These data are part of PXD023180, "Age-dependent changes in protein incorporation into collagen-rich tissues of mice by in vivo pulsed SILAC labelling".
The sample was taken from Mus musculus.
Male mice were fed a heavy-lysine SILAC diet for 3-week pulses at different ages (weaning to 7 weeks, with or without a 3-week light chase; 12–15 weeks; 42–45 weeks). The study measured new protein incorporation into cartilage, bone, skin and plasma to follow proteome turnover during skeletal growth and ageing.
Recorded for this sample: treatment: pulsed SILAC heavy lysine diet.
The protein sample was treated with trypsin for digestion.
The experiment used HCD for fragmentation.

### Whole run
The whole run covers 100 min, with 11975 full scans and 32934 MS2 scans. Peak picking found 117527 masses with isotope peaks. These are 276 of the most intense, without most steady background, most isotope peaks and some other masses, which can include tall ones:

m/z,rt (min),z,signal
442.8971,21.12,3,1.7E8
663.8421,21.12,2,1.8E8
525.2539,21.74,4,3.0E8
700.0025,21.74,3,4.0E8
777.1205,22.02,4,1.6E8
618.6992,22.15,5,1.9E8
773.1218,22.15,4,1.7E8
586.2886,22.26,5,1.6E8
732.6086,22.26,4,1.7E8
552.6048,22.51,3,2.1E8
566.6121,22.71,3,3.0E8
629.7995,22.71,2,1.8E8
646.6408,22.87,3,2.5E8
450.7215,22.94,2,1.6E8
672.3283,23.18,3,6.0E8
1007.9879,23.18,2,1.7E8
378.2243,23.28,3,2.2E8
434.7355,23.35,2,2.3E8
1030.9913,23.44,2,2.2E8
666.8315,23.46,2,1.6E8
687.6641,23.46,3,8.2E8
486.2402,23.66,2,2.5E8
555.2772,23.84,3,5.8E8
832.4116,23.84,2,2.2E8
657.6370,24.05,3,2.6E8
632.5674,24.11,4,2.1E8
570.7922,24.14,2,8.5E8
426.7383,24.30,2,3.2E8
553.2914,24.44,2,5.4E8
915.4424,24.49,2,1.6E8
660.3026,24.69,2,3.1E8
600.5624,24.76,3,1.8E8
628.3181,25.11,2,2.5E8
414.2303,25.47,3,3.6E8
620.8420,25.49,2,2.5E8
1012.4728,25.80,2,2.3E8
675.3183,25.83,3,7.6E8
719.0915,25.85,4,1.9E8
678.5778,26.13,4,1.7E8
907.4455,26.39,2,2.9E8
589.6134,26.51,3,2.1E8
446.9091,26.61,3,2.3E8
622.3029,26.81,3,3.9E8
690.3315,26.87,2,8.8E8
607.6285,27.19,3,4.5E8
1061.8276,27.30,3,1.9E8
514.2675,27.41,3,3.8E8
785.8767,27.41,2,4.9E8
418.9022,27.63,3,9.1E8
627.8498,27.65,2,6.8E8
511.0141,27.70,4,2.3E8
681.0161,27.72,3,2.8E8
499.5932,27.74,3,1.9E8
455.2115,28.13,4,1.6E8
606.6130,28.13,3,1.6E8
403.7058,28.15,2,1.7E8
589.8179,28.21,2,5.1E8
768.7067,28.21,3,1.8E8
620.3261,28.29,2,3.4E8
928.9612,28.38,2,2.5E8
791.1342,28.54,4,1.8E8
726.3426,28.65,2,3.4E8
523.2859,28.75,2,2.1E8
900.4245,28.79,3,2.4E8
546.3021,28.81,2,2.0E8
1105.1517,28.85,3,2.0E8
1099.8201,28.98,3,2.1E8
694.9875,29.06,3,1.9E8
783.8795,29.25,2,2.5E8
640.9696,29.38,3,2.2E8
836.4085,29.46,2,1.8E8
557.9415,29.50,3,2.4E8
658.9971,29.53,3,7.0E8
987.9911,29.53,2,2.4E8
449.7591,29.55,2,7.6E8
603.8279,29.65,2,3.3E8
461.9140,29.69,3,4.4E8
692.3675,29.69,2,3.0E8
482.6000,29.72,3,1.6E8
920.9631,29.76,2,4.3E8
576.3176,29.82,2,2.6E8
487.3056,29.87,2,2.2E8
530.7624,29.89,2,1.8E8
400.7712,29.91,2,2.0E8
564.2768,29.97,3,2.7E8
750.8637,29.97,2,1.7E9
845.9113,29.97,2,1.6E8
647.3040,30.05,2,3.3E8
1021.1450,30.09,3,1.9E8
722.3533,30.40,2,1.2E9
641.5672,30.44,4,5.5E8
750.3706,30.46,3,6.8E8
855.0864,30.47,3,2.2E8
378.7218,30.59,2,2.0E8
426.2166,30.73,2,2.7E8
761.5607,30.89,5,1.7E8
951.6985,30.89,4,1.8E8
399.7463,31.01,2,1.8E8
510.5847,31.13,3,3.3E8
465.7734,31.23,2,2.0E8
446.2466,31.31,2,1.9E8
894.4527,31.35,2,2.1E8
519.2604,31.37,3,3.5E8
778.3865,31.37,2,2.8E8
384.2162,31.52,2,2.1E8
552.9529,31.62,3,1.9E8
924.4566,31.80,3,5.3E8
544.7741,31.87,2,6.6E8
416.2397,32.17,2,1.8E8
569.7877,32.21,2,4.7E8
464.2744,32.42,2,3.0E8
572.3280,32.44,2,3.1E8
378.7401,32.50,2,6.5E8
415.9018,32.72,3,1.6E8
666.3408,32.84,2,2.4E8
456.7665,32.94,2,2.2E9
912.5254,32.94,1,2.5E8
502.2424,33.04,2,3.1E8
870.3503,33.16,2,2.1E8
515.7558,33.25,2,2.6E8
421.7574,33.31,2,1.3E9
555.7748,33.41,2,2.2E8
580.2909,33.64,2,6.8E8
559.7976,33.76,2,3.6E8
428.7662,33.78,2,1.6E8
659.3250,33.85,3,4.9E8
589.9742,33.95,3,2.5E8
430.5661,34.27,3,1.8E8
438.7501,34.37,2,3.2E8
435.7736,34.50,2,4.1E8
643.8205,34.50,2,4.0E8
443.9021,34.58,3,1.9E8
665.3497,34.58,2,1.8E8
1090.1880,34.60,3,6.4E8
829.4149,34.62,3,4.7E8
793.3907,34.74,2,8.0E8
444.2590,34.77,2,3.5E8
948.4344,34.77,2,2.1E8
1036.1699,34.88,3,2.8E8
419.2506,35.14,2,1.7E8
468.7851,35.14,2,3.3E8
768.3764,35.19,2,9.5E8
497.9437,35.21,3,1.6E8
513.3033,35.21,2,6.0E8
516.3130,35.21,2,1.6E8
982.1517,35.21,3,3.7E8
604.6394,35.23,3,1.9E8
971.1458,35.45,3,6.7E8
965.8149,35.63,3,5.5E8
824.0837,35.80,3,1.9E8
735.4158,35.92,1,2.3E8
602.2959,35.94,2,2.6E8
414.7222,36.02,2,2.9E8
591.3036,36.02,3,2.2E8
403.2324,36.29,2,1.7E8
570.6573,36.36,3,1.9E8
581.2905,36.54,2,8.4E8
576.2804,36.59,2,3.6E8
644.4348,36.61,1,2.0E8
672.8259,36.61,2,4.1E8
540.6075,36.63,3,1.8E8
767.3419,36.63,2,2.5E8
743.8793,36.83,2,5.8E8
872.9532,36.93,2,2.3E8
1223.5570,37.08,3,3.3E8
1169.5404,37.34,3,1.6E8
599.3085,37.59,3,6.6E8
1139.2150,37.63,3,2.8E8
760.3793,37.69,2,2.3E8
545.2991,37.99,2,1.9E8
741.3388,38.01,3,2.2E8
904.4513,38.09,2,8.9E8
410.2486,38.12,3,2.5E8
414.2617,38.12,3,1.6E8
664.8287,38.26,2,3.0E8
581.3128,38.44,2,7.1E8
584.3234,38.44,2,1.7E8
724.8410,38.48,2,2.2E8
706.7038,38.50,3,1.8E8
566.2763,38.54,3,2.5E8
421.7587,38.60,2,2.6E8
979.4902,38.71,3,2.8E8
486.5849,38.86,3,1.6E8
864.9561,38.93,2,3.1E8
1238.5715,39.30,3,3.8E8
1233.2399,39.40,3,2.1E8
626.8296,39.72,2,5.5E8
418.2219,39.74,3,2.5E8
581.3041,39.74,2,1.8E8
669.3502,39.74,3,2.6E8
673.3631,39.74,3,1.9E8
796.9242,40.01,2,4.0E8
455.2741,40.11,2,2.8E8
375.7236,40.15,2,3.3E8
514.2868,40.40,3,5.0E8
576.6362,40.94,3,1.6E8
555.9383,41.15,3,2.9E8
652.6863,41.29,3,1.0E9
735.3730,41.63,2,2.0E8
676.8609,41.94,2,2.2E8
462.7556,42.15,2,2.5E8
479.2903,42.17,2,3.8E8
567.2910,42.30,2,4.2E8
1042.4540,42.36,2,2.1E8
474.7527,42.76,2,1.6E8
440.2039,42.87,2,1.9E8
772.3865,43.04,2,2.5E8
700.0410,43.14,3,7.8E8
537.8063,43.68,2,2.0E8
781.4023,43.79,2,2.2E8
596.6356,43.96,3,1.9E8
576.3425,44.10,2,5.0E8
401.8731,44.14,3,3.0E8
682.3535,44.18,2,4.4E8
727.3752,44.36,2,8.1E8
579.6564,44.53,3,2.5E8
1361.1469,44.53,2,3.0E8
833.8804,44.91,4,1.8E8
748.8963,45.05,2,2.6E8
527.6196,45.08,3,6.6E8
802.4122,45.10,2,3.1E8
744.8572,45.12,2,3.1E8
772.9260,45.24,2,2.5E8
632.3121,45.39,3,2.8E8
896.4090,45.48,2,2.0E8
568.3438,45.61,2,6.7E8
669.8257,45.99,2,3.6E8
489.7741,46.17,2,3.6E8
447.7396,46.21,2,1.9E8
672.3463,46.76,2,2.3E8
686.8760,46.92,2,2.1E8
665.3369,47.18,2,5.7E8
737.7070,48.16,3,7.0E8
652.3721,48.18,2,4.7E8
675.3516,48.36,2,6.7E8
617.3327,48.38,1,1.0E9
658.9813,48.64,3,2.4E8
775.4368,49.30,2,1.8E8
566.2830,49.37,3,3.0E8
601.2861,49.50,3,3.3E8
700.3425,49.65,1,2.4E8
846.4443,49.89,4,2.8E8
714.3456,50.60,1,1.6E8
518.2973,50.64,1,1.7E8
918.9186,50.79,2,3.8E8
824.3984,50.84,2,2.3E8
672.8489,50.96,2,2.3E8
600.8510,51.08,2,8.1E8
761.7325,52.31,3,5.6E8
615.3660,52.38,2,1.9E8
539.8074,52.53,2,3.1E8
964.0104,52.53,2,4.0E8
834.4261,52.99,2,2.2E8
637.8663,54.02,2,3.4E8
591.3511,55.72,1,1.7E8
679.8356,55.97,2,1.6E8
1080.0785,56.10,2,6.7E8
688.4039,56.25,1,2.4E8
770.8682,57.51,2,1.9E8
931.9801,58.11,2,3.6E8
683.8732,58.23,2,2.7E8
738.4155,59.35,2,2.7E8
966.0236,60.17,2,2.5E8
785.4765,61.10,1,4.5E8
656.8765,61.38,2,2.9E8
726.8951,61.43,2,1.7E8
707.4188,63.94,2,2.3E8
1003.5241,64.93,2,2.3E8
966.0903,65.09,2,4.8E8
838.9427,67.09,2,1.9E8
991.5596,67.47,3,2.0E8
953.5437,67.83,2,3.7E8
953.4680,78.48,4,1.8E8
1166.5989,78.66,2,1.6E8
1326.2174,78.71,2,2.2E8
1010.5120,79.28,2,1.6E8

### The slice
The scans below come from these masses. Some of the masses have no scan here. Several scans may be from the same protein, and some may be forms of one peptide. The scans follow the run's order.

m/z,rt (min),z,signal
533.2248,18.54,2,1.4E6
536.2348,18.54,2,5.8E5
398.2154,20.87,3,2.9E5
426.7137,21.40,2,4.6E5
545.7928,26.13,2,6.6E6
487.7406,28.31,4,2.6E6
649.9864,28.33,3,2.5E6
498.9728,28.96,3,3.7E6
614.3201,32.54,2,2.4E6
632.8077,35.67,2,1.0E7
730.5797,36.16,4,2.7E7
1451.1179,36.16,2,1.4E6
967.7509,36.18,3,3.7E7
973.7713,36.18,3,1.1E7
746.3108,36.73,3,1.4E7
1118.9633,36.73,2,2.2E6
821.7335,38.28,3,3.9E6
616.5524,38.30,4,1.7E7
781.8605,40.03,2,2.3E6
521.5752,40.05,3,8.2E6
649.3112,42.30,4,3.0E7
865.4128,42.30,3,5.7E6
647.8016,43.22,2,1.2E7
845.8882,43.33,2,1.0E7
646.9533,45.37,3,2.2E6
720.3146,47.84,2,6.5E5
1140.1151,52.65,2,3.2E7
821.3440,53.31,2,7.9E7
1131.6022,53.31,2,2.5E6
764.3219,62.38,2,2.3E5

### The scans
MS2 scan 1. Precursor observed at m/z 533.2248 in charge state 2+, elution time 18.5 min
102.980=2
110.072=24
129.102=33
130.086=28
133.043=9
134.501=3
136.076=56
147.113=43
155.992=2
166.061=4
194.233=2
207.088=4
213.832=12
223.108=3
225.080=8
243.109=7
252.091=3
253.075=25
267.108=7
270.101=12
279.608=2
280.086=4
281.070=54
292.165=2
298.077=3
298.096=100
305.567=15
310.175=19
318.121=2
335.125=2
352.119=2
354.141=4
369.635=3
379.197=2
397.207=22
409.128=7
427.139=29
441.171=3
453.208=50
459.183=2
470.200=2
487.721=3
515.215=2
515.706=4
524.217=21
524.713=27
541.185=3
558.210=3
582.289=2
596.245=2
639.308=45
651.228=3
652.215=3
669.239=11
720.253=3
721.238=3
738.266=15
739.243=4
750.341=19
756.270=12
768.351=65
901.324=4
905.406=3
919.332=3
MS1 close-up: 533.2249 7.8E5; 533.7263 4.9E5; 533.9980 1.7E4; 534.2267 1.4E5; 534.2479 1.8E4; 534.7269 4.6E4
Best candidate: C(+57.02)HEGGQSYK
Estimated confidence: 99%
From: Fibronectin (Fn1, P11276)
What each peak is:
147.11	y1
310.18	y2
397.21	y3
582.29	y5
639.31	y6
768.35	y7
905.41	y8
453.21	y8^2
298.10	b2
427.14	b3
541.19	b5
669.24	b6
335.13	b6^2
756.27	b7
919.33	b8
129.10	y1-18
130.09	y1-17
292.17	y2-18
379.20	y3-18
750.34	y7-18
280.09	b2-18
409.13	b3-18
651.23	b6-18
652.22	b6-17
738.27	b7-18
739.24	b7-17
369.64	b7-18^2
901.32	b8-18
133.04	a1
270.10	a2
524.22	prec-18^2
524.71	prec-17^2
243.11	internal GGQ
267.11	internal HE
110.07	Imm-H
136.08	Imm-Y

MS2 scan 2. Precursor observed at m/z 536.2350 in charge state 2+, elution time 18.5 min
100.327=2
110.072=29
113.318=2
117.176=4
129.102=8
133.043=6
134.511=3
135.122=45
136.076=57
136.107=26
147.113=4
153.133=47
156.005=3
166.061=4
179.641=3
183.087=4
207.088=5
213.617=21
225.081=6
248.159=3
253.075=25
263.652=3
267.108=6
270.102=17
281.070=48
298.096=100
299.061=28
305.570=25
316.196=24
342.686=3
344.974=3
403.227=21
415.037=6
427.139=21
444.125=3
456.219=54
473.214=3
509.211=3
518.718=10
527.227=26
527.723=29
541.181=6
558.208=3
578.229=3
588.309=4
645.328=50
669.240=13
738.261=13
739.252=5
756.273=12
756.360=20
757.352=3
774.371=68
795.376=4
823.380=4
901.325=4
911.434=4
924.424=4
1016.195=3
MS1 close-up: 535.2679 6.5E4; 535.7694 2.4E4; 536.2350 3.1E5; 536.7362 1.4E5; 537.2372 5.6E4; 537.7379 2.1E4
Relative to scan 1, the neutral mass is about 6.02 Da heavier. The peaks in common include scan 1's b2, b3, b5, b6 and b7. Shifted by that mass: scan 1's y1 to 153.13, y2 to 316.20, y3 to 403.23, y5 to 588.31, y6 to 645.33.
Best candidate: C(+57.02)HEGGQSYK(+6.02)
Estimated confidence: 99%
From: Fibronectin (Fn1, P11276)
What each peak is:
153.13	y1
316.20	y2
403.23	y3
588.31	y5
645.33	y6
774.37	y7
911.43	y8
456.22	y8^2
298.10	b2
427.14	b3
541.18	b5
669.24	b6
756.27	b7
135.12	y1-18
136.11	y1-17
756.36	y7-18
757.35	y7-17
738.26	b7-18
739.25	b7-17
901.33	b8-18
133.04	a1
270.10	a2
527.23	prec-18^2
527.72	prec-17^2
267.11	internal HE
110.07	Imm-H
136.08	Imm-Y

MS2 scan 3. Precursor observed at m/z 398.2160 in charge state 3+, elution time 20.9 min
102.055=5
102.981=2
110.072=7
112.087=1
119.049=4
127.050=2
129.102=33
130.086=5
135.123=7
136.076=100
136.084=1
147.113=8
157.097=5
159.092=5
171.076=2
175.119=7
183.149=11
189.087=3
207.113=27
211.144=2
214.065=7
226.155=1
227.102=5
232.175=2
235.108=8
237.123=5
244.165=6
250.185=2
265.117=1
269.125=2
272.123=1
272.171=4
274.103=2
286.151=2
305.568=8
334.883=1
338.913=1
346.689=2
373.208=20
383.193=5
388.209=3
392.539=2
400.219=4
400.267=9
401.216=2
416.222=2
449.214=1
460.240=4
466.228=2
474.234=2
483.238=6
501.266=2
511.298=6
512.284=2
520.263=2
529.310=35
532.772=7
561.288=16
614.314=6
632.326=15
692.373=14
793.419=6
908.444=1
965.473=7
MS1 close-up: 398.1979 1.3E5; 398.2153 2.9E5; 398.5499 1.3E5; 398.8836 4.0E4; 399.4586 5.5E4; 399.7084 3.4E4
Best candidate: KVGDTYERPK
Estimated confidence: 99%
From: Fibronectin (Fn1, P11276)
What each peak is:
147.11	y1
244.17	y2
400.27	y3
529.31	y4
692.37	y5
346.69	y5^2
793.42	y6
908.44	y7
965.47	y8
483.24	y8^2
532.77	y9^2
400.22	b4
501.27	b5
129.10	y1-18
130.09	y1-17
226.16	y2-18
511.30	y4-18
512.28	y4-17
388.21	y6-18^2
474.23	y8-18^2
211.14	b2-17
383.19	b4-17
392.54	prec-17^3
157.10	internal VG
237.12	internal TY-28
265.12	internal TY
272.12	internal VGD
274.10	internal GDT
286.15	internal ER
449.21	internal YER
102.06	Imm-E
112.09	Imm-R-17
136.08	Imm-Y

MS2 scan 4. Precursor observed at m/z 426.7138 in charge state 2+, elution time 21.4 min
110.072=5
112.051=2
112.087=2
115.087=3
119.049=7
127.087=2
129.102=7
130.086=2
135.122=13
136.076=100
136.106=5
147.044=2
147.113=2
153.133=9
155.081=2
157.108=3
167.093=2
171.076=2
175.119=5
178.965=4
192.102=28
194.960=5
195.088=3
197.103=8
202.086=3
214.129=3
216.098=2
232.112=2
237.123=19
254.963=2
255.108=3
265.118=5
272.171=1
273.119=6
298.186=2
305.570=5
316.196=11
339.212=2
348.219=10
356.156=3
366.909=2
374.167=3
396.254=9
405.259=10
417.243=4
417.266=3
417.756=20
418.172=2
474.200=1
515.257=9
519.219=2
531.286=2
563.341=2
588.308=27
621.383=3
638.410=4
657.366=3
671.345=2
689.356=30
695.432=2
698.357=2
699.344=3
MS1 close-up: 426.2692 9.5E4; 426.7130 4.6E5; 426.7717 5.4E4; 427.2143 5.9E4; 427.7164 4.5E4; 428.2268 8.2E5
Best candidate: YTGNTYK(+6.02)
Estimated confidence: 99%
From: Fibronectin (Fn1, P11276)
What each peak is:
153.13	y1
316.20	y2
417.24	y3
531.29	y4
588.31	y5
689.36	y6
265.12	b2
135.12	y1-18
136.11	y1-17
298.19	y2-18
671.35	y6-18
418.17	b4-18
519.22	b5-18
237.12	a2
216.10	internal NT
255.11	internal TGN-18
273.12	internal TGN
374.17	internal TGNT
136.08	Imm-Y

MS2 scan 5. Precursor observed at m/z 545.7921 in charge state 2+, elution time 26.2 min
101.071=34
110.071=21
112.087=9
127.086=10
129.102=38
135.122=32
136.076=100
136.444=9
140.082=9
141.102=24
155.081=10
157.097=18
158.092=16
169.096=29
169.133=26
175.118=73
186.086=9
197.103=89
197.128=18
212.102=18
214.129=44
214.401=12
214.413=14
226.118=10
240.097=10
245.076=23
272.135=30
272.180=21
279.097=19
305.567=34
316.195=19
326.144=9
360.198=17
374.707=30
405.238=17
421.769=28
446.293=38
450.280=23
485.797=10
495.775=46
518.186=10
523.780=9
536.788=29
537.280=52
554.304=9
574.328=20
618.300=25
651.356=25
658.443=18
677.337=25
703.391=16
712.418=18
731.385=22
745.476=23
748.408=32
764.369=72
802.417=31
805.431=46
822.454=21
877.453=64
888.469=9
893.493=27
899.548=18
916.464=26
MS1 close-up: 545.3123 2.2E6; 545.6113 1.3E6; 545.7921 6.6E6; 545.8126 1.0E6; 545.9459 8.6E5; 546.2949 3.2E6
Best candidate: GRISCTIANR
Estimated confidence: 99%
From: Fibronectin (Fn1, P11276)
What each peak is:
175.12	y1
360.20	y3
574.33	y5
677.34	y6
764.37	y7
877.45	y8
214.13	b2
618.30	b6
731.39	b7
802.42	b8
916.46	b9
158.09	y1-17
272.14	y2-17
197.10	b2-17
703.39	a7
888.47	a9
536.79	prec-18^2
537.28	prec-17^2
112.09	Imm-R-17

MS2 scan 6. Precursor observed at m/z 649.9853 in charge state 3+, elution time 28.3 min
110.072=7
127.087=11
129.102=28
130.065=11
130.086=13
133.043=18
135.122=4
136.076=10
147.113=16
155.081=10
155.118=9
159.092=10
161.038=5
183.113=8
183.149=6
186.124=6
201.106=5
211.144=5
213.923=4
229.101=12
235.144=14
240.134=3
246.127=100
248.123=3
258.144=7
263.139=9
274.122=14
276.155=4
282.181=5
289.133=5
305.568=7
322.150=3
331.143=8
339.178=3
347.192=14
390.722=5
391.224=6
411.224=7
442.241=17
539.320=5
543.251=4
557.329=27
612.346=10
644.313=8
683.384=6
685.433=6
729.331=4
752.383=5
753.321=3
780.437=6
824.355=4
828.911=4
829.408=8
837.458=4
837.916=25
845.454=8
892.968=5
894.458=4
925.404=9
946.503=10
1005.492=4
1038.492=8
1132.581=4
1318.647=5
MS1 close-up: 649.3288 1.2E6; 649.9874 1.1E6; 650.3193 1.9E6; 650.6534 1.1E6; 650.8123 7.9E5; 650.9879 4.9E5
Best candidate: C(+57.02)LGNGKGEWTC(+57.02)KPIAEK
Estimated confidence: 99%
From: Fibronectin (Fn1, P11276)
What each peak is:
147.11	y1
276.16	y2
347.19	y3
557.33	y5
845.45	y7
946.50	y8
1132.58	y9
1318.65	y11
752.38	y13^2
837.92	y15^2
894.46	y16^2
274.12	b2
331.14	b3
129.10	y1-18
130.09	y1-17
258.14	y2-18
539.32	y5-18
828.91	y15-18^2
829.41	y15-17^2
133.04	a1
246.13	a2
644.31	prec-17^3
183.15	internal PI-28
186.12	internal GK
211.14	internal PI
282.18	internal PIA
289.13	internal C(+57.02)K
411.22	internal PIAE
159.09	Imm-W

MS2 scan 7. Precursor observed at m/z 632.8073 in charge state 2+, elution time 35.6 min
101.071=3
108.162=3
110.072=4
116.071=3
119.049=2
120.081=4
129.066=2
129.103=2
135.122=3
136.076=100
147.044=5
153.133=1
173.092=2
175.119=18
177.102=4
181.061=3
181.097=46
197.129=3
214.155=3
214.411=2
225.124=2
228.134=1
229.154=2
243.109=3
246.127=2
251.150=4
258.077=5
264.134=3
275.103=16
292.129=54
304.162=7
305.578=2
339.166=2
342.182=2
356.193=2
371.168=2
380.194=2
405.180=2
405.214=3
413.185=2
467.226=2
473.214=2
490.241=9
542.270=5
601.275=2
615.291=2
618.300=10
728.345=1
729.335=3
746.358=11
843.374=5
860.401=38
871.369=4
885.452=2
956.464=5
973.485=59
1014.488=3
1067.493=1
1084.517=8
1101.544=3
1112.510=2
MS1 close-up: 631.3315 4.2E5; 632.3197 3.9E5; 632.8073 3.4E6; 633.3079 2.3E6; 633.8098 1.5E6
Best candidate: YQINQQWER
Estimated confidence: 99%
From: Fibronectin (Fn1, P11276)
What each peak is:
175.12	y1
304.16	y2
490.24	y3
618.30	y4
746.36	y5
860.40	y6
973.49	y7
1101.54	y8
292.13	b2
405.21	b3
473.21	y3-17
601.28	y4-17
728.35	y5-18
729.34	y5-17
843.37	y6-17
956.46	y7-17
1084.52	y8-17
542.27	y8-18^2
275.10	b2-17
264.13	a2
228.13	internal IN
243.11	internal NQ
356.19	internal QIN
371.17	internal NQQ
101.07	Imm-Q
136.08	Imm-Y

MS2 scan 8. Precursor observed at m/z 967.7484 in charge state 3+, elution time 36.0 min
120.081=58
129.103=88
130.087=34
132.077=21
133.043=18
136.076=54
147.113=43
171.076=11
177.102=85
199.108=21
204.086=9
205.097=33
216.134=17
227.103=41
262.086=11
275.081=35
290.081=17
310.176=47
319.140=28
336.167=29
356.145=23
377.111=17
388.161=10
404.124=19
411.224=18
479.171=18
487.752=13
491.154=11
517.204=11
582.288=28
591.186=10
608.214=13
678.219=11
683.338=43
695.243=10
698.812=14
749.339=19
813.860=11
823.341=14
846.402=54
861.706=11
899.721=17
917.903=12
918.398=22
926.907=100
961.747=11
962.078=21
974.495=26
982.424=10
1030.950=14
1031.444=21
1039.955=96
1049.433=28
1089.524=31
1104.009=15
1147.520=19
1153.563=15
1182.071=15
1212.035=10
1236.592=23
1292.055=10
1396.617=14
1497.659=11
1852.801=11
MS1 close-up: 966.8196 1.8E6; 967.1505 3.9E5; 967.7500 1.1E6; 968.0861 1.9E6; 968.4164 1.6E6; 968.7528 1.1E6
Best candidate: GFNC(+57.02)ESKPEPEETC(+57.02)FDKYTGNTYK
Estimated confidence: 99%
From: Fibronectin (Fn1, P11276)
What each peak is:
147.11	y1
310.18	y2
411.22	y3
582.29	y5
683.34	y6
846.40	y7
974.50	y8
487.75	y8^2
1089.52	y9
1236.59	y10
1396.62	y11
698.81	y11^2
1497.66	y12
749.34	y12^2
813.86	y13^2
1852.80	y15
926.91	y15^2
1039.96	y17^2
1104.01	y18^2
1147.52	y19^2
1212.04	y20^2
1292.06	y21^2
861.71	y21^3
899.72	y22^3
205.10	b2
319.14	b3
479.17	b4
608.21	b5
695.24	b6
823.34	b7
1049.43	b9
129.10	y1-18
130.09	y1-17
917.90	y15-18^2
918.40	y15-17^2
982.42	y16-18^2
1030.95	y17-18^2
591.19	b5-17
678.22	b6-17
177.10	a2
961.75	prec-18^3
962.08	prec-17^3
199.11	internal PE-28
216.13	internal SK
227.10	internal PE
262.09	internal TC(+57.02)
275.08	internal NC(+57.02)
290.08	internal C(+57.02)E
356.15	internal EPE
377.11	internal C(+57.02)ES
404.12	internal NC(+57.02)E
491.15	internal NC(+57.02)ES
120.08	Imm-F
133.04	Imm-C(cam)
136.08	Imm-Y
1031.44	y17-18^2 isotope

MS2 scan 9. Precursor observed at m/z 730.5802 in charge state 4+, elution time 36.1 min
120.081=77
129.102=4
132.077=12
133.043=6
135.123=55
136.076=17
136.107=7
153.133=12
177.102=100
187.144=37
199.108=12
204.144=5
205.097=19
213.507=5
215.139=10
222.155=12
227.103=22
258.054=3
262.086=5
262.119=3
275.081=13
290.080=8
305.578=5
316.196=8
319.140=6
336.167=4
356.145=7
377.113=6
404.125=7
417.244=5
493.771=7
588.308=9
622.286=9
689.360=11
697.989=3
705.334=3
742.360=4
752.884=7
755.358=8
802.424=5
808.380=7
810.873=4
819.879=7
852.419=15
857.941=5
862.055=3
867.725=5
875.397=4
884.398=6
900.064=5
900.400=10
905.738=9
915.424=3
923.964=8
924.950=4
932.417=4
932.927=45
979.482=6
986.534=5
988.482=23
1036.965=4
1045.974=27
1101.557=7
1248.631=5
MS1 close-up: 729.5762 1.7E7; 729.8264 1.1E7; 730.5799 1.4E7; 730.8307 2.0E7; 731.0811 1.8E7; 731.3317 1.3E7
Against scan 8, the neutral mass is about 18.07 Da heavier. Recurring here: that scan's b2 and b3. Shifted by that mass, divided by the ion's charge: that scan's y21^3 to 867.73, y22^3 to 905.74.
Best candidate: GFNC(+57.02)ESK(+6.02)PEPEETC(+57.02)FDK(+6.02)YTGNTYK(+6.02)
Estimated confidence: 99%
From: Fibronectin (Fn1, P11276)
What each peak is:
153.13	y1
316.20	y2
417.24	y3
588.31	y5
689.36	y6
852.42	y7
986.53	y8
493.77	y8^2
1101.56	y9
1248.63	y10
755.36	y12^2
819.88	y13^2
884.40	y14^2
932.93	y15^2
622.29	y15^3
1045.97	y17^2
742.36	y18^3
867.73	y21^3
905.74	y22^3
205.10	b2
319.14	b3
135.12	y1-18
136.11	y1-17
810.87	y13-18^2
875.40	y14-18^2
1036.97	y17-18^2
177.10	a2
199.11	internal PE-28
204.14	internal SK(+6.02)-18
222.16	internal SK(+6.02)
227.10	internal PE
262.09	internal TC(+57.02)
262.12	internal FN
275.08	internal NC(+57.02)
290.08	internal C(+57.02)E
356.15	internal EPE
377.11	internal C(+57.02)ES
404.13	internal NC(+57.02)E
120.08	Imm-F
133.04	Imm-C(cam)
136.08	Imm-Y

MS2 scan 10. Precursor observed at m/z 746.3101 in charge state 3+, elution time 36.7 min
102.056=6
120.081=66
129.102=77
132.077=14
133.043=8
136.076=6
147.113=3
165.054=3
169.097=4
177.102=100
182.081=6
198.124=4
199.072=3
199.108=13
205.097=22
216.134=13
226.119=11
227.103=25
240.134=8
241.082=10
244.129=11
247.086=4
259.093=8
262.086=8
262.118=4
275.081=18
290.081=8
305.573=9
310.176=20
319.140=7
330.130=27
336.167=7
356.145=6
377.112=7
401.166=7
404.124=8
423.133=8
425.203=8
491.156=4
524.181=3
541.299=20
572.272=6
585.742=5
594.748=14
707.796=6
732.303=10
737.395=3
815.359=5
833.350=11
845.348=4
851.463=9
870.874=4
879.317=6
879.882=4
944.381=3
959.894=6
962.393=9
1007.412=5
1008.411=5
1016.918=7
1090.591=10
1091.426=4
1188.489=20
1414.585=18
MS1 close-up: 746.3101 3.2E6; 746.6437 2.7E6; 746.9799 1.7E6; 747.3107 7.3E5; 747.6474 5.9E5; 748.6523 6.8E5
Compared with scan 8, the neutral mass is about 664.31 Da lighter. Shared peaks include scan 8's b2 and b3. Shifted by that mass: that scan's y7 to 182.08 (y1 here), y8 to 310.18 (y2 here), y9 to 425.20 (y3 here), y10 to 572.27 (y4 here), y11 to 732.30 (y5 here).
Best candidate: GFNC(+57.02)ESKPEPEETC(+57.02)FDKY
Estimated confidence: 99%
From: Fibronectin (Fn1, P11276)
What each peak is:
182.08	y1
310.18	y2
425.20	y3
572.27	y4
732.30	y5
833.35	y6
962.39	y7
1091.43	y8
1188.49	y9
594.75	y9^2
1414.59	y11
707.80	y11^2
815.36	y13^2
879.88	y14^2
959.89	y15^2
1016.92	y16^2
205.10	b2
319.14	b3
944.38	y7-18
585.74	y9-18^2
870.87	y14-18^2
1008.41	y16-17^2
177.10	a2
198.12	internal SK-18
199.11	internal PE-28
216.13	internal SK
227.10	internal PE
241.08	internal EE-18
244.13	internal DK
247.09	internal NC(+57.02)-28
259.09	internal EE
262.09	internal TC(+57.02)
262.12	internal FN
275.08	internal NC(+57.02)
290.08	internal C(+57.02)E
356.15	internal EPE
377.11	internal C(+57.02)ES
404.12	internal NC(+57.02)E
423.13	internal C(+57.02)FD
491.16	internal NC(+57.02)ES
524.18	internal TC(+57.02)FD
102.06	Imm-E
120.08	Imm-F
133.04	Imm-C(cam)
136.08	Imm-Y

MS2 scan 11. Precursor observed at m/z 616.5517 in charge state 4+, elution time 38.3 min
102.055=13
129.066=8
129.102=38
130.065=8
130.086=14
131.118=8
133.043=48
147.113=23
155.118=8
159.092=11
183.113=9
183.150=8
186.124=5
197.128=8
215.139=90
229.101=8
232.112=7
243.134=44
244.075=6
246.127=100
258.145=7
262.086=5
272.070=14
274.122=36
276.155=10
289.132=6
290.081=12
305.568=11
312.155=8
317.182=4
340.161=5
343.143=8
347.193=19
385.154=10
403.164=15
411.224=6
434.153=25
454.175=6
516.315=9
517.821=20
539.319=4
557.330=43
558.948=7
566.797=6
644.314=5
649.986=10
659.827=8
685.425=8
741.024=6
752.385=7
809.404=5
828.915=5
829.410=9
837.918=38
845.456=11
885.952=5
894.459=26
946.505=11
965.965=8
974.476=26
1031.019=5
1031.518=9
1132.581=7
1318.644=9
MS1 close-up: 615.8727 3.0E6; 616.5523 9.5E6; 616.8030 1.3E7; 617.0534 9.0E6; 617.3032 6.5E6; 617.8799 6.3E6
Relative to scan 6, the neutral mass is about 515.24 Da heavier. The peaks in common include scan 6's y5, y7, y8, y9, y11, y13^2, y15^2 and y16^2.
Best candidate: LEC(+57.02)LC(+57.02)LGNGKGEWTC(+57.02)KPIAEK
Estimated confidence: 99%
From: Fibronectin (Fn1, P11276)
What each peak is:
147.11	y1
276.16	y2
347.19	y3
557.33	y5
685.43	y6
845.46	y7
946.51	y8
1132.58	y9
566.80	y9^2
1318.64	y11
659.83	y11^2
752.39	y13^2
809.40	y14^2
837.92	y15^2
558.95	y15^3
894.46	y16^2
974.48	y17^2
649.99	y17^3
1031.02	y18^2
741.02	y19^3
243.13	b2
403.16	b3
129.10	y1-18
130.09	y1-17
258.15	y2-18
539.32	y5-18
828.92	y15-18^2
829.41	y15-17^2
885.95	y16-17^2
965.97	y17-17^2
385.15	b3-18
215.14	a2
186.12	internal GK
244.08	internal TC(+57.02)-18
246.13	internal C(+57.02)L-28
262.09	internal TC(+57.02)
272.07	internal EC(+57.02)-18
274.12	internal C(+57.02)L
289.13	internal C(+57.02)K
290.08	internal EC(+57.02)
411.22	internal PIAE
434.15	internal C(+57.02)LC(+57.02)
102.06	Imm-E
133.04	Imm-C(cam)
159.09	Imm-W
1031.52	y18^2 isotope

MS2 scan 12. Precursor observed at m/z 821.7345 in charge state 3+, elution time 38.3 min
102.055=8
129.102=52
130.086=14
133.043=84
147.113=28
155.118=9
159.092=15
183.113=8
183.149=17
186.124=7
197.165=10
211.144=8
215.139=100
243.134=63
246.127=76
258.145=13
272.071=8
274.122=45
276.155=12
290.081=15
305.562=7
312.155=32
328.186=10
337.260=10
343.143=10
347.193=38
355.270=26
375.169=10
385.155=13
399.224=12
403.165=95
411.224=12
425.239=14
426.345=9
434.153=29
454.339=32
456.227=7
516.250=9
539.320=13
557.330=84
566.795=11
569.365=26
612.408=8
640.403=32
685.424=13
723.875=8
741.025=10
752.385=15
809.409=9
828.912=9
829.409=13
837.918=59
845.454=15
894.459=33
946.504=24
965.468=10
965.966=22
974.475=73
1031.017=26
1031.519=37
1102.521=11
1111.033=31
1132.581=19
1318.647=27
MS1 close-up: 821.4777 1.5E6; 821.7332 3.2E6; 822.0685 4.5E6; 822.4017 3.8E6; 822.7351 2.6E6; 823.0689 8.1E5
The same neutral mass as scan 11, in a different charge state and at about the same time. Shared peaks include that scan's y11, y13^2, y14^2, y15^2, y16^2, y17^2, y18^2 and y19^3.
Best candidate: LEC(+57.02)LC(+57.02)LGNGKGEWTC(+57.02)KPIAEK
Estimated confidence: 99%
From: Fibronectin (Fn1, P11276)
What each peak is:
147.11	y1
276.16	y2
347.19	y3
557.33	y5
685.42	y6
845.45	y7
946.50	y8
1132.58	y9
566.80	y9^2
1318.65	y11
723.88	y12^2
752.39	y13^2
809.41	y14^2
837.92	y15^2
894.46	y16^2
974.48	y17^2
1031.02	y18^2
1111.03	y19^2
741.03	y19^3
243.13	b2
403.17	b3
516.25	b4
129.10	y1-18
130.09	y1-17
258.15	y2-18
539.32	y5-18
828.91	y15-18^2
829.41	y15-17^2
965.47	y17-18^2
965.97	y17-17^2
1102.52	y19-17^2
385.16	b3-18
215.14	a2
375.17	a3
183.15	internal PI-28
186.12	internal GK
211.14	internal PI
246.13	internal C(+57.02)L-28
272.07	internal EC(+57.02)-18
274.12	internal C(+57.02)L
290.08	internal EC(+57.02)
411.22	internal PIAE
434.15	internal C(+57.02)LC(+57.02)
102.06	Imm-E
133.04	Imm-C(cam)
159.09	Imm-W
1031.52	y18^2 isotope

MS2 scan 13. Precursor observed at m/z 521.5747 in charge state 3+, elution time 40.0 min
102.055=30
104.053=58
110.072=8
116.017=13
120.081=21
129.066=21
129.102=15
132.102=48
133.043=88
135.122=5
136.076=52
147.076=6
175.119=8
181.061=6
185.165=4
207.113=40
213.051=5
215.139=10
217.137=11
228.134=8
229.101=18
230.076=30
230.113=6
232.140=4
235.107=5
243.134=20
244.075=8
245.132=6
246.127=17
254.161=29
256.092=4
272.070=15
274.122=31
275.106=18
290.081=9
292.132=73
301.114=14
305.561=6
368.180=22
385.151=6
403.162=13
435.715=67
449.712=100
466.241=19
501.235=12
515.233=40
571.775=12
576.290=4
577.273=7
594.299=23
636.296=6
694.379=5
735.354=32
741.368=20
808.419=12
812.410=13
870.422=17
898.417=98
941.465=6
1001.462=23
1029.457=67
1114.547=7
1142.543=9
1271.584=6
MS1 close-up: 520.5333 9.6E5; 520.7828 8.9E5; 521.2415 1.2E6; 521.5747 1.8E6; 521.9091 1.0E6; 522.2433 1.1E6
Best candidate: RPHETGGYMLEC(+57.02)L
Estimated confidence: 99%
From: Fibronectin (Fn1, P11276)
What each peak is:
132.10	y1
292.13	y2
254.16	b2
735.35	b7
368.18	b7^2
898.42	b8
449.71	b8^2
1029.46	b9
515.23	b9^2
1142.54	b10
571.78	b10^2
1271.58	b11
636.30	b11^2
274.12	y2-18
403.16	y3-18
870.42	a8
1001.46	a9
1114.55	a10
215.14	internal LE-28
217.14	internal ML-28
243.13	internal LE
245.13	internal ML
272.07	internal EC(+57.02)-18
290.08	internal EC(+57.02)
102.06	Imm-E
104.05	Imm-M
110.07	Imm-H
133.04	Imm-C(cam)
136.08	Imm-Y

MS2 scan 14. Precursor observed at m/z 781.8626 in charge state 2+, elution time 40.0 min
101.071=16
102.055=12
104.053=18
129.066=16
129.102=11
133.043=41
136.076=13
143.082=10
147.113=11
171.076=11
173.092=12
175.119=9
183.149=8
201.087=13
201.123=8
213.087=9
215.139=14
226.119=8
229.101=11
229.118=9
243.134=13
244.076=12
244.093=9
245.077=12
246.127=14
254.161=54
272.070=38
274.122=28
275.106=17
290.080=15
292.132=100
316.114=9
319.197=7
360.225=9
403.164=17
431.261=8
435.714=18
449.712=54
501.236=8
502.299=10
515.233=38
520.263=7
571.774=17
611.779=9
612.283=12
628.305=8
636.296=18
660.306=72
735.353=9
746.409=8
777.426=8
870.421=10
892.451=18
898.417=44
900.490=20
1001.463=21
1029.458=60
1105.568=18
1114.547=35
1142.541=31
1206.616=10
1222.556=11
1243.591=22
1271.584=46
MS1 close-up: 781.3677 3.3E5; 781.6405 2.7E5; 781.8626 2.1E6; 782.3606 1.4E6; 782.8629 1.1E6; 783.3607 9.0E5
Same neutral mass as scan 13, at another charge and at about the same time. The peaks in common include that scan's b8^2, b9, b9^2, b10, b10^2, b11, b11^2 and y2.
Best candidate: RPHETGGYMLEC(+57.02)L
Estimated confidence: 90%
From: Fibronectin (Fn1, P11276)
What each peak is:
292.13	y2
254.16	b2
520.26	b4
735.35	b7
898.42	b8
449.71	b8^2
1029.46	b9
515.23	b9^2
1142.54	b10
571.77	b10^2
1271.58	b11
636.30	b11^2
274.12	y2-18
403.16	y3-18
870.42	a8
1001.46	a9
1114.55	a10
1243.59	a11
215.14	internal LE-28
243.13	internal LE
272.07	internal EC(+57.02)-18
290.08	internal EC(+57.02)
102.06	Imm-E
104.05	Imm-M
133.04	Imm-C(cam)
136.08	Imm-Y

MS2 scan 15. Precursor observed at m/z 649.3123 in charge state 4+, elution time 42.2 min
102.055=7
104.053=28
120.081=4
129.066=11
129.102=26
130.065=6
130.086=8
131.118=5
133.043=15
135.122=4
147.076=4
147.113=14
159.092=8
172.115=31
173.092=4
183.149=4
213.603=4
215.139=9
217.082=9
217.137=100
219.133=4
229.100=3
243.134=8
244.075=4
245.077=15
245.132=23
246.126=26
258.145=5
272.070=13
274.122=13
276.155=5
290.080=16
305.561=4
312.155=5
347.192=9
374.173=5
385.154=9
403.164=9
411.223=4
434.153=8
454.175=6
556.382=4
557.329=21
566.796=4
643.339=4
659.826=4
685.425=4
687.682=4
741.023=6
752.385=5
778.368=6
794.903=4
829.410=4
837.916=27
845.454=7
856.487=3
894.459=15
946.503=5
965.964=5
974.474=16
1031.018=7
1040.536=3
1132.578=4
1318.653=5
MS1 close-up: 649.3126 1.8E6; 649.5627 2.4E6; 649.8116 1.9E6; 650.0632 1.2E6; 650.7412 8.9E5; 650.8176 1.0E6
Compared with scan 12, the neutral mass is about 131.04 Da heavier. Recurring here: that scan's y9^2, y11, y13^2, y15^2, y16^2, y17^2, y18^2 and y19^3. Moved by the same mass: that scan's b2 to 374.17 (b3 here).
Best candidate: MLEC(+57.02)LC(+57.02)LGNGKGEWTC(+57.02)KPIAEK
Estimated confidence: 99%
From: Fibronectin (Fn1, P11276)
What each peak is:
147.11	y1
276.16	y2
347.19	y3
557.33	y5
685.43	y6
845.45	y7
946.50	y8
1132.58	y9
566.80	y9^2
1318.65	y11
659.83	y11^2
752.39	y13^2
837.92	y15^2
894.46	y16^2
974.47	y17^2
1031.02	y18^2
687.68	y18^3
741.02	y19^3
245.13	b2
374.17	b3
129.10	y1-18
130.09	y1-17
258.15	y2-18
829.41	y15-17^2
965.96	y17-17^2
217.14	a2
215.14	internal LE-28
243.13	internal LE
246.13	internal C(+57.02)L-28
272.07	internal EC(+57.02)-18
274.12	internal C(+57.02)L
290.08	internal EC(+57.02)
385.15	internal LEC(+57.02)-18
403.16	internal LEC(+57.02)
411.22	internal PIAE
434.15	internal C(+57.02)LC(+57.02)
102.06	Imm-E
104.05	Imm-M
133.04	Imm-C(cam)
159.09	Imm-W

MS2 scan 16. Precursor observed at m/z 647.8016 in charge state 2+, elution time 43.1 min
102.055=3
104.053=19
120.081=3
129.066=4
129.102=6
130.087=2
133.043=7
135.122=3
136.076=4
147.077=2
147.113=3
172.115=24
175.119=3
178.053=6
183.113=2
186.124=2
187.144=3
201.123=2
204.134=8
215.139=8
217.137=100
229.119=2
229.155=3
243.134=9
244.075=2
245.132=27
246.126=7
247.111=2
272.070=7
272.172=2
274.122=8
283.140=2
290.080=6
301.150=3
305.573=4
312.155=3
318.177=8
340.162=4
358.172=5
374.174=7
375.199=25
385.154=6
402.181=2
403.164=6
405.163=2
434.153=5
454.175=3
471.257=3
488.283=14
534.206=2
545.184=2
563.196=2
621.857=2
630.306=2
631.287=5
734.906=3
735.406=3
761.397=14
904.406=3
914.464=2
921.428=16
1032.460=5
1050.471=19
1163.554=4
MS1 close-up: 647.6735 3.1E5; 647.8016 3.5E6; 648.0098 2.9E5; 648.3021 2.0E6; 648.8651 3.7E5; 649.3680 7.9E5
Against scan 15, the neutral mass is about 1299.63 Da lighter. Shared peaks include that scan's b2, b3 and y1.
Best candidate: MLEC(+57.02)LC(+57.02)LGNGK
Estimated confidence: 99%
From: Fibronectin (Fn1, P11276)
What each peak is:
147.11	y1
204.13	y2
318.18	y3
375.20	y4
488.28	y5
761.40	y7
921.43	y8
1050.47	y9
1163.55	y10
245.13	b2
374.17	b3
534.21	b4
129.10	y1-18
130.09	y1-17
186.12	y2-18
301.15	y3-17
358.17	y4-17
471.26	y5-17
631.29	y6-17
904.41	y8-17
1032.46	y9-18
217.14	a2
215.14	internal LE-28
243.13	internal LE
246.13	internal C(+57.02)L-28
272.07	internal EC(+57.02)-18
274.12	internal C(+57.02)L
290.08	internal EC(+57.02)
385.15	internal LEC(+57.02)-18
403.16	internal LEC(+57.02)
434.15	internal C(+57.02)LC(+57.02)
563.20	internal EC(+57.02)LC(+57.02)
102.06	Imm-E
104.05	Imm-M
133.04	Imm-C(cam)

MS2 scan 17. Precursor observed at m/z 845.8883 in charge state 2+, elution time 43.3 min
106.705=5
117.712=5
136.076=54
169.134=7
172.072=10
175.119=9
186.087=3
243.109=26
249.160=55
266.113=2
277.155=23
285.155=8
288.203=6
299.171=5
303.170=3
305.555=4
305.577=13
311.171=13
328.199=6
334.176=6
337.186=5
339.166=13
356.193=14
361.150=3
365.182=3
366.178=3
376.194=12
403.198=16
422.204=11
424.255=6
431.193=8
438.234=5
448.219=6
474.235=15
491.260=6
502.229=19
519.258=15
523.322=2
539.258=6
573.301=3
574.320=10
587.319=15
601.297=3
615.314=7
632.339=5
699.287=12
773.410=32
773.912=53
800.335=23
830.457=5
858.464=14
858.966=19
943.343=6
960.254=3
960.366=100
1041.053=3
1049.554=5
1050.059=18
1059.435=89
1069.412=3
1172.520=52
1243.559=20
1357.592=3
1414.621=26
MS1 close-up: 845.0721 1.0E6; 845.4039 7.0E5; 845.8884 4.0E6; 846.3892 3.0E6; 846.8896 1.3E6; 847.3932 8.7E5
Best candidate: YLGNALVC(+57.02)TC(+57.02)YGGSR
Estimated confidence: 99%
From: Fibronectin (Fn1, P11276)
What each peak is:
175.12	y1
376.19	y4
539.26	y5
699.29	y6
800.34	y7
960.37	y8
1059.44	y9
1172.52	y10
1243.56	y11
1357.59	y12
1414.62	y13
277.16	b2
334.18	b3
448.22	b4
519.26	b5
632.34	b6
943.34	y8-17
431.19	b4-17
502.23	b5-17
615.31	b6-17
249.16	a2
491.26	a5
172.07	internal GN
186.09	internal NA
243.11	internal GNA
285.16	internal LGN
299.17	internal NAL
356.19	internal LGNA
474.24	internal LVC(+57.02)T
136.08	Imm-Y

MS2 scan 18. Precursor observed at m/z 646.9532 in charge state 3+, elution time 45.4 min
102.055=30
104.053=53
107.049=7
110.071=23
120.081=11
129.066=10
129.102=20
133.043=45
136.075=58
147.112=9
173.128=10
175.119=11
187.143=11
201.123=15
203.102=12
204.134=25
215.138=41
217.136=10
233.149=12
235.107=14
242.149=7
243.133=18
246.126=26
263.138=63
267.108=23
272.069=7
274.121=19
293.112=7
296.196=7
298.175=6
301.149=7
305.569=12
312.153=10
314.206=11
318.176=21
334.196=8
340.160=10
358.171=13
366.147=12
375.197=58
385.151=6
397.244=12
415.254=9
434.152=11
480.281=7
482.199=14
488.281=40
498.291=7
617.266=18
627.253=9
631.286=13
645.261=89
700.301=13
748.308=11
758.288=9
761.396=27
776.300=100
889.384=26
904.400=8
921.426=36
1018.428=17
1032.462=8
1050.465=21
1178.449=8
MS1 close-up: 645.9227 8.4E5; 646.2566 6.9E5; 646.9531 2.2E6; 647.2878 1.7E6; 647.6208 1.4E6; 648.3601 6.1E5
Relative to scan 16, the neutral mass is about 644.25 Da heavier. Shared peaks include that scan's y1, y2, y3, y4, y5, y7, y8 and y9. Shifted by that mass: that scan's b2 to 889.38 (b8 here), b3 to 1018.43 (b9 here), b4 to 1178.45 (b10 here).
Best candidate: HETGGYMLEC(+57.02)LC(+57.02)LGNGK
Estimated confidence: 99%
From: Fibronectin (Fn1, P11276)
What each peak is:
147.11	y1
204.13	y2
318.18	y3
375.20	y4
488.28	y5
761.40	y7
921.43	y8
1050.47	y9
267.11	b2
482.20	b5
645.26	b6
776.30	b7
889.38	b8
1018.43	b9
1178.45	b10
129.10	y1-18
301.15	y3-17
358.17	y4-17
631.29	y6-17
904.40	y8-17
1032.46	y9-18
627.25	b6-18
758.29	b7-18
340.16	a3
617.27	a6
748.31	a7
215.14	internal LE-28
243.13	internal LE
246.13	internal C(+57.02)L-28
274.12	internal C(+57.02)L
434.15	internal C(+57.02)LC(+57.02)
102.06	Imm-E
104.05	Imm-M
110.07	Imm-H
133.04	Imm-C(cam)
136.08	Imm-Y

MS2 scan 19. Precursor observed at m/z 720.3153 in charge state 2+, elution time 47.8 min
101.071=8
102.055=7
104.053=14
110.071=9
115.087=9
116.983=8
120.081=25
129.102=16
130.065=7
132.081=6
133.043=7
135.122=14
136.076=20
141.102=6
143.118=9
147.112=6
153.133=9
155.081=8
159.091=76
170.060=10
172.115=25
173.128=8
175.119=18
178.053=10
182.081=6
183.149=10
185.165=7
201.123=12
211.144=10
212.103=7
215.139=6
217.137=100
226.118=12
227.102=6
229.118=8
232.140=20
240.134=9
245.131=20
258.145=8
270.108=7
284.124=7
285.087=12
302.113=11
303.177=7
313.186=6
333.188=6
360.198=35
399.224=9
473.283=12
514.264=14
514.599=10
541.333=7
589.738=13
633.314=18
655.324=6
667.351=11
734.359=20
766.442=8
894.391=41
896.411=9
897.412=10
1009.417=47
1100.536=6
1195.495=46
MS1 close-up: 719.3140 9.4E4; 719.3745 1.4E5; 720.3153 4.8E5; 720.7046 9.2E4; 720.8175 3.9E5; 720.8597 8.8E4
Best candidate: MIWDC(+57.02)TC(+57.02)IGAGR
Estimated confidence: 99%
From: Fibronectin (Fn1, P11276)
What each peak is:
175.12	y1
232.14	y2
303.18	y3
360.20	y4
473.28	y5
633.31	y6
734.36	y7
894.39	y8
1009.42	y9
1195.50	y10
245.13	b2
589.74	y10-17^2
217.14	a2
302.11	internal WD
104.05	Imm-M
133.04	Imm-C(cam)
159.09	Imm-W

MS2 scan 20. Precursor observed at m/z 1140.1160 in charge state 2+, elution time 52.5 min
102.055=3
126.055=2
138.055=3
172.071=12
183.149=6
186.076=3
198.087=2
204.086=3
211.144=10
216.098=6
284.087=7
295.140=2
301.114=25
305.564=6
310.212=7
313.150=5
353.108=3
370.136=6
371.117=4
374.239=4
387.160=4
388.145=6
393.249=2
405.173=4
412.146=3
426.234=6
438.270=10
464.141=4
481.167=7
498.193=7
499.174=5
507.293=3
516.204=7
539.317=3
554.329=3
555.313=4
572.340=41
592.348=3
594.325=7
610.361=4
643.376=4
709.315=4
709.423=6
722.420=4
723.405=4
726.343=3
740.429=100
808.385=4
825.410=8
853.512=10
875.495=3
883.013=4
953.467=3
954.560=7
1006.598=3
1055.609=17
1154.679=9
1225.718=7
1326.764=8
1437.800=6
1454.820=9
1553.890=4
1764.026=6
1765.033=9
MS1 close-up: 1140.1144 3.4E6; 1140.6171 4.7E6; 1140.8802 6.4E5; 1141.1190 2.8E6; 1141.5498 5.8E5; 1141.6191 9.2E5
Best candidate: NGESQPLVQTAVTTIPAPTNLK
Estimated confidence: 99%
From: a variant or close relative of Fibronectin (Fn1, P11276)
What each peak is:
374.24	y3
572.34	y5
643.38	y6
740.43	y7
853.51	y8
954.56	y9
1055.61	y10
1154.68	y11
1225.72	y12
1326.76	y13
1454.82	y14
1553.89	y15
1764.03	y17
172.07	b2
301.11	b3
388.15	b4
516.20	b5
726.34	b7
825.41	b8
953.47	b9
554.33	y5-18
555.31	y5-17
722.42	y7-18
723.41	y7-17
1437.80	y14-17
284.09	b3-17
370.14	b4-18
371.12	b4-17
498.19	b5-18
499.17	b5-17
709.32	b7-17
808.39	b8-17
183.15	internal PL-28
198.09	internal SQ-18
211.14	internal PL
216.10	internal SQ
295.14	internal SQP-18
310.21	internal PLV
313.15	internal SQP
426.23	internal SQPL
438.27	internal QPLV
539.32	internal PLVQT
594.33	internal PAPTNL
102.06	Imm-E
1765.03	y17 isotope

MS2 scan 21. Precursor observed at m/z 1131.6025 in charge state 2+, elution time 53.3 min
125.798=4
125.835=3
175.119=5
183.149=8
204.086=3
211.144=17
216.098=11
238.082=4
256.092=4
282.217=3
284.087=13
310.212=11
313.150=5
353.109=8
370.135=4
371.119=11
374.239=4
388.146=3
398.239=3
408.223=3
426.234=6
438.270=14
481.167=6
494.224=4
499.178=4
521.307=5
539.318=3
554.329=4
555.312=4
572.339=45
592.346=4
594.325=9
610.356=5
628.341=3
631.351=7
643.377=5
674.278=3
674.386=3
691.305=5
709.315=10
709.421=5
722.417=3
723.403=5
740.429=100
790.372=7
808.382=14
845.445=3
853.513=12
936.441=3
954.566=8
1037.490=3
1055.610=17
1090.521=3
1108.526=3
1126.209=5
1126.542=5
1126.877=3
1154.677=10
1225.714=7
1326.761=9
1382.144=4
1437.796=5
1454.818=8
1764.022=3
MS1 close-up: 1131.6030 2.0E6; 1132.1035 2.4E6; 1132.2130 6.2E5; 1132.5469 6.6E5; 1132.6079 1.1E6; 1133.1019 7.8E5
Relative to scan 20, this peptide measures about 17.03 Da lighter. Recurring here: scan 20's y8, y9, y10, y11, y12, y13, y14 and y17. Shifted by that mass: scan 20's b3 to 284.09, b4 to 371.12, b5 to 499.18, b7 to 709.32, b8 to 808.38.
Best candidate: N(-17.03)GESQPLVQTAVTTIPAPTNLK
Estimated confidence: 60%
Alternatives: NGESQ(-17.03)PLVQTAVTTIPAPTNLK (prob. 10%)
The peaks do not settle the modification site.
From: a variant or close relative of Fibronectin (Fn1, P11276), if the peptide is right
What each peak is (top candidate):
374.24	y3
572.34	y5
643.38	y6
740.43	y7
853.51	y8
954.57	y9
1055.61	y10
1154.68	y11
1225.71	y12
1326.76	y13
1454.82	y14
1764.02	y17
284.09	b3
371.12	b4
499.18	b5
709.32	b7
808.38	b8
936.44	b9
1037.49	b10
1108.53	b11
554.33	y5-18
555.31	y5-17
722.42	y7-18
723.40	y7-17
1437.80	y14-17
353.11	b4-18
481.17	b5-18
691.31	b7-18
790.37	b8-18
1090.52	b11-18
256.09	a3
183.15	internal PL-28
211.14	internal PL
216.10	internal SQ
310.21	internal PLV
313.15	internal SQP
426.23	internal SQPL
438.27	internal QPLV
539.32	internal PLVQT
594.33	internal PAPTNL
610.36	internal PLVQTA

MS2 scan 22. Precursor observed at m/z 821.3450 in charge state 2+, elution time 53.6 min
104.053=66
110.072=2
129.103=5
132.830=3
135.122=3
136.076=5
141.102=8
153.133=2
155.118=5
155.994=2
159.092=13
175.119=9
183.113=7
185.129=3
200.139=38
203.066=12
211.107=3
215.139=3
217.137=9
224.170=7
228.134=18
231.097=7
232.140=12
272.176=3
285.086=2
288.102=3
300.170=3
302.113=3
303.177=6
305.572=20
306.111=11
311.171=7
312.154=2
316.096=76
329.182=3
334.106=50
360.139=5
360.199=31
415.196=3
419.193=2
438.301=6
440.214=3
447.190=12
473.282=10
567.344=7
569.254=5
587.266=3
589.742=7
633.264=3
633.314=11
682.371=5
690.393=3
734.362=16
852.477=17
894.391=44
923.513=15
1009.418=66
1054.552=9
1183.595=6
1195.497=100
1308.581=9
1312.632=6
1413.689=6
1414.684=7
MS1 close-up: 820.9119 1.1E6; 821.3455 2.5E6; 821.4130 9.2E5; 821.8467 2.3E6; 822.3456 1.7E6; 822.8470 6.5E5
Against scan 19, the neutral mass is about 202.06 Da heavier. Recurring here: that scan's y3, y4, y5, y6, y7, y8, y9 and y10. Shifted by that mass: scan 19's b2 to 447.19 (b4 here).
Best candidate: DSMIWDC(+57.02)TC(+57.02)IGAGR
Estimated confidence: 99%
From: Fibronectin (Fn1, P11276)
What each peak is:
175.12	y1
232.14	y2
303.18	y3
360.20	y4
473.28	y5
633.31	y6
734.36	y7
894.39	y8
1009.42	y9
1195.50	y10
1308.58	y11
203.07	b2
334.11	b3
447.19	b4
633.26	b5
589.74	y10-17^2
316.10	b3-18
306.11	a3
419.19	a4
272.18	internal IW-28
300.17	internal IW
302.11	internal WD
415.20	internal IWD
104.05	Imm-M
159.09	Imm-W

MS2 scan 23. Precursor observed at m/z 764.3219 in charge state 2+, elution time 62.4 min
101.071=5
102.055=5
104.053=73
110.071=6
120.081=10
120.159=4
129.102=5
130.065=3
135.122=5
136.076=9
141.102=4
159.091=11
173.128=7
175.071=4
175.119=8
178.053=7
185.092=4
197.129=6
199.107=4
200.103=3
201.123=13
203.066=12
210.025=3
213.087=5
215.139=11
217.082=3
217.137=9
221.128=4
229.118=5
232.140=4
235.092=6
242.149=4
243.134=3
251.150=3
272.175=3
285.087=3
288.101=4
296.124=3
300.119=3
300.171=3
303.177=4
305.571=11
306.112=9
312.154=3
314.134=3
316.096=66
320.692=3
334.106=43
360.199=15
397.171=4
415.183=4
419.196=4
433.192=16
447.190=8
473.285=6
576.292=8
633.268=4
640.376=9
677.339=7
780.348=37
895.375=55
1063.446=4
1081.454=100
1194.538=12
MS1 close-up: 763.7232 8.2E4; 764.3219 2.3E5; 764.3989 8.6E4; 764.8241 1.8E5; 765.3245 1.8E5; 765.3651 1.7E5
Relative to scan 22, the neutral mass is about 114.05 Da lighter. Recurring here: scan 22's b3, b4, b5, y1, y2, y3, y4 and y5. Moved by the same mass: that scan's y8 to 780.35, y9 to 895.38, y10 to 1081.45, y11 to 1194.54.
Best candidate: DSMIWDCTCIGAGR
Estimated confidence: 99%
From: Fibronectin (Fn1, P11276)
What each peak is:
175.12	y1
232.14	y2
303.18	y3
360.20	y4
473.29	y5
576.29	y6
677.34	y7
780.35	y8
895.38	y9
1081.45	y10
1194.54	y11
203.07	b2
334.11	b3
447.19	b4
633.27	b5
1063.45	y10-18
316.10	b3-18
175.07	a2
306.11	a3
419.20	a4
242.15	internal IGA
272.18	internal IW-28
300.17	internal IW
104.05	Imm-M
159.09	Imm-W

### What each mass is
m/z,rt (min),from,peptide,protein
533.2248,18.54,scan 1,C(+57.02)HEGGQSYK,Fn1
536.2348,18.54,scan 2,C(+57.02)HEGGQSYK(+6.02),Fn1
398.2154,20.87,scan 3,KVGDTYERPK,Fn1
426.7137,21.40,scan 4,YTGNTYK(+6.02),Fn1
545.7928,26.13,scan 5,GRISCTIANR,Fn1
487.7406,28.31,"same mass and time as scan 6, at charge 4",C(+57.02)LGNGKGEWTC(+57.02)KPIAEK,Fn1
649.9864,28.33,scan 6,C(+57.02)LGNGKGEWTC(+57.02)KPIAEK,Fn1
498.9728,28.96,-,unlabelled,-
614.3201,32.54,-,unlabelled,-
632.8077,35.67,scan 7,YQINQQWER,Fn1
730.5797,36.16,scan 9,GFNC(+57.02)ESK(+6.02)PEPEETC(+57.02)FDK(+6.02)YTGNTYK(+6.02),Fn1
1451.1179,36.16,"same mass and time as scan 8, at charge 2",GFNC(+57.02)ESKPEPEETC(+57.02)FDKYTGNTYK,Fn1
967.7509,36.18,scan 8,GFNC(+57.02)ESKPEPEETC(+57.02)FDKYTGNTYK,Fn1
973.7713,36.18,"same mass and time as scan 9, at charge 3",GFNC(+57.02)ESK(+6.02)PEPEETC(+57.02)FDK(+6.02)YTGNTYK(+6.02),Fn1
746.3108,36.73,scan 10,GFNC(+57.02)ESKPEPEETC(+57.02)FDKY,Fn1
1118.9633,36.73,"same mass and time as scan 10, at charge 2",GFNC(+57.02)ESKPEPEETC(+57.02)FDKY,Fn1
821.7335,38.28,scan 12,LEC(+57.02)LC(+57.02)LGNGKGEWTC(+57.02)KPIAEK,Fn1
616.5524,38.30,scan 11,LEC(+57.02)LC(+57.02)LGNGKGEWTC(+57.02)KPIAEK,Fn1
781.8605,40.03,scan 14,RPHETGGYMLEC(+57.02)L,Fn1
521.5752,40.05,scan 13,RPHETGGYMLEC(+57.02)L,Fn1
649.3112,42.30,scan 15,MLEC(+57.02)LC(+57.02)LGNGKGEWTC(+57.02)KPIAEK,Fn1
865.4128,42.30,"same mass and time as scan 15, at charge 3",MLEC(+57.02)LC(+57.02)LGNGKGEWTC(+57.02)KPIAEK,Fn1
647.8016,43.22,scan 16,MLEC(+57.02)LC(+57.02)LGNGK,Fn1
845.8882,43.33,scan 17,YLGNALVC(+57.02)TC(+57.02)YGGSR,Fn1
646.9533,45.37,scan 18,HETGGYMLEC(+57.02)LC(+57.02)LGNGK,Fn1
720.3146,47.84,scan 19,MIWDC(+57.02)TC(+57.02)IGAGR,Fn1
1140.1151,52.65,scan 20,NGESQPLVQTAVTTIPAPTNLK,a variant or close relative of Fn1
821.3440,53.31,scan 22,DSMIWDC(+57.02)TC(+57.02)IGAGR,Fn1
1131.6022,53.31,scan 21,N(-17.03)GESQPLVQTAVTTIPAPTNLK (uncertain),"a variant or close relative of Fn1, if the peptide is right"
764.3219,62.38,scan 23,DSMIWDCTCIGAGR,Fn1

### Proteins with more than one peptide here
- Scans 1, 2, 3, 4, 5, 6, 7, 8, 9, 10, 11, 12, 13, 14, 15, 16, 17, 18, 19, 20, 22 and 23: 17 peptides of Fibronectin (Fn1, P11276) or of its close relatives. Scan 21 may belong here too.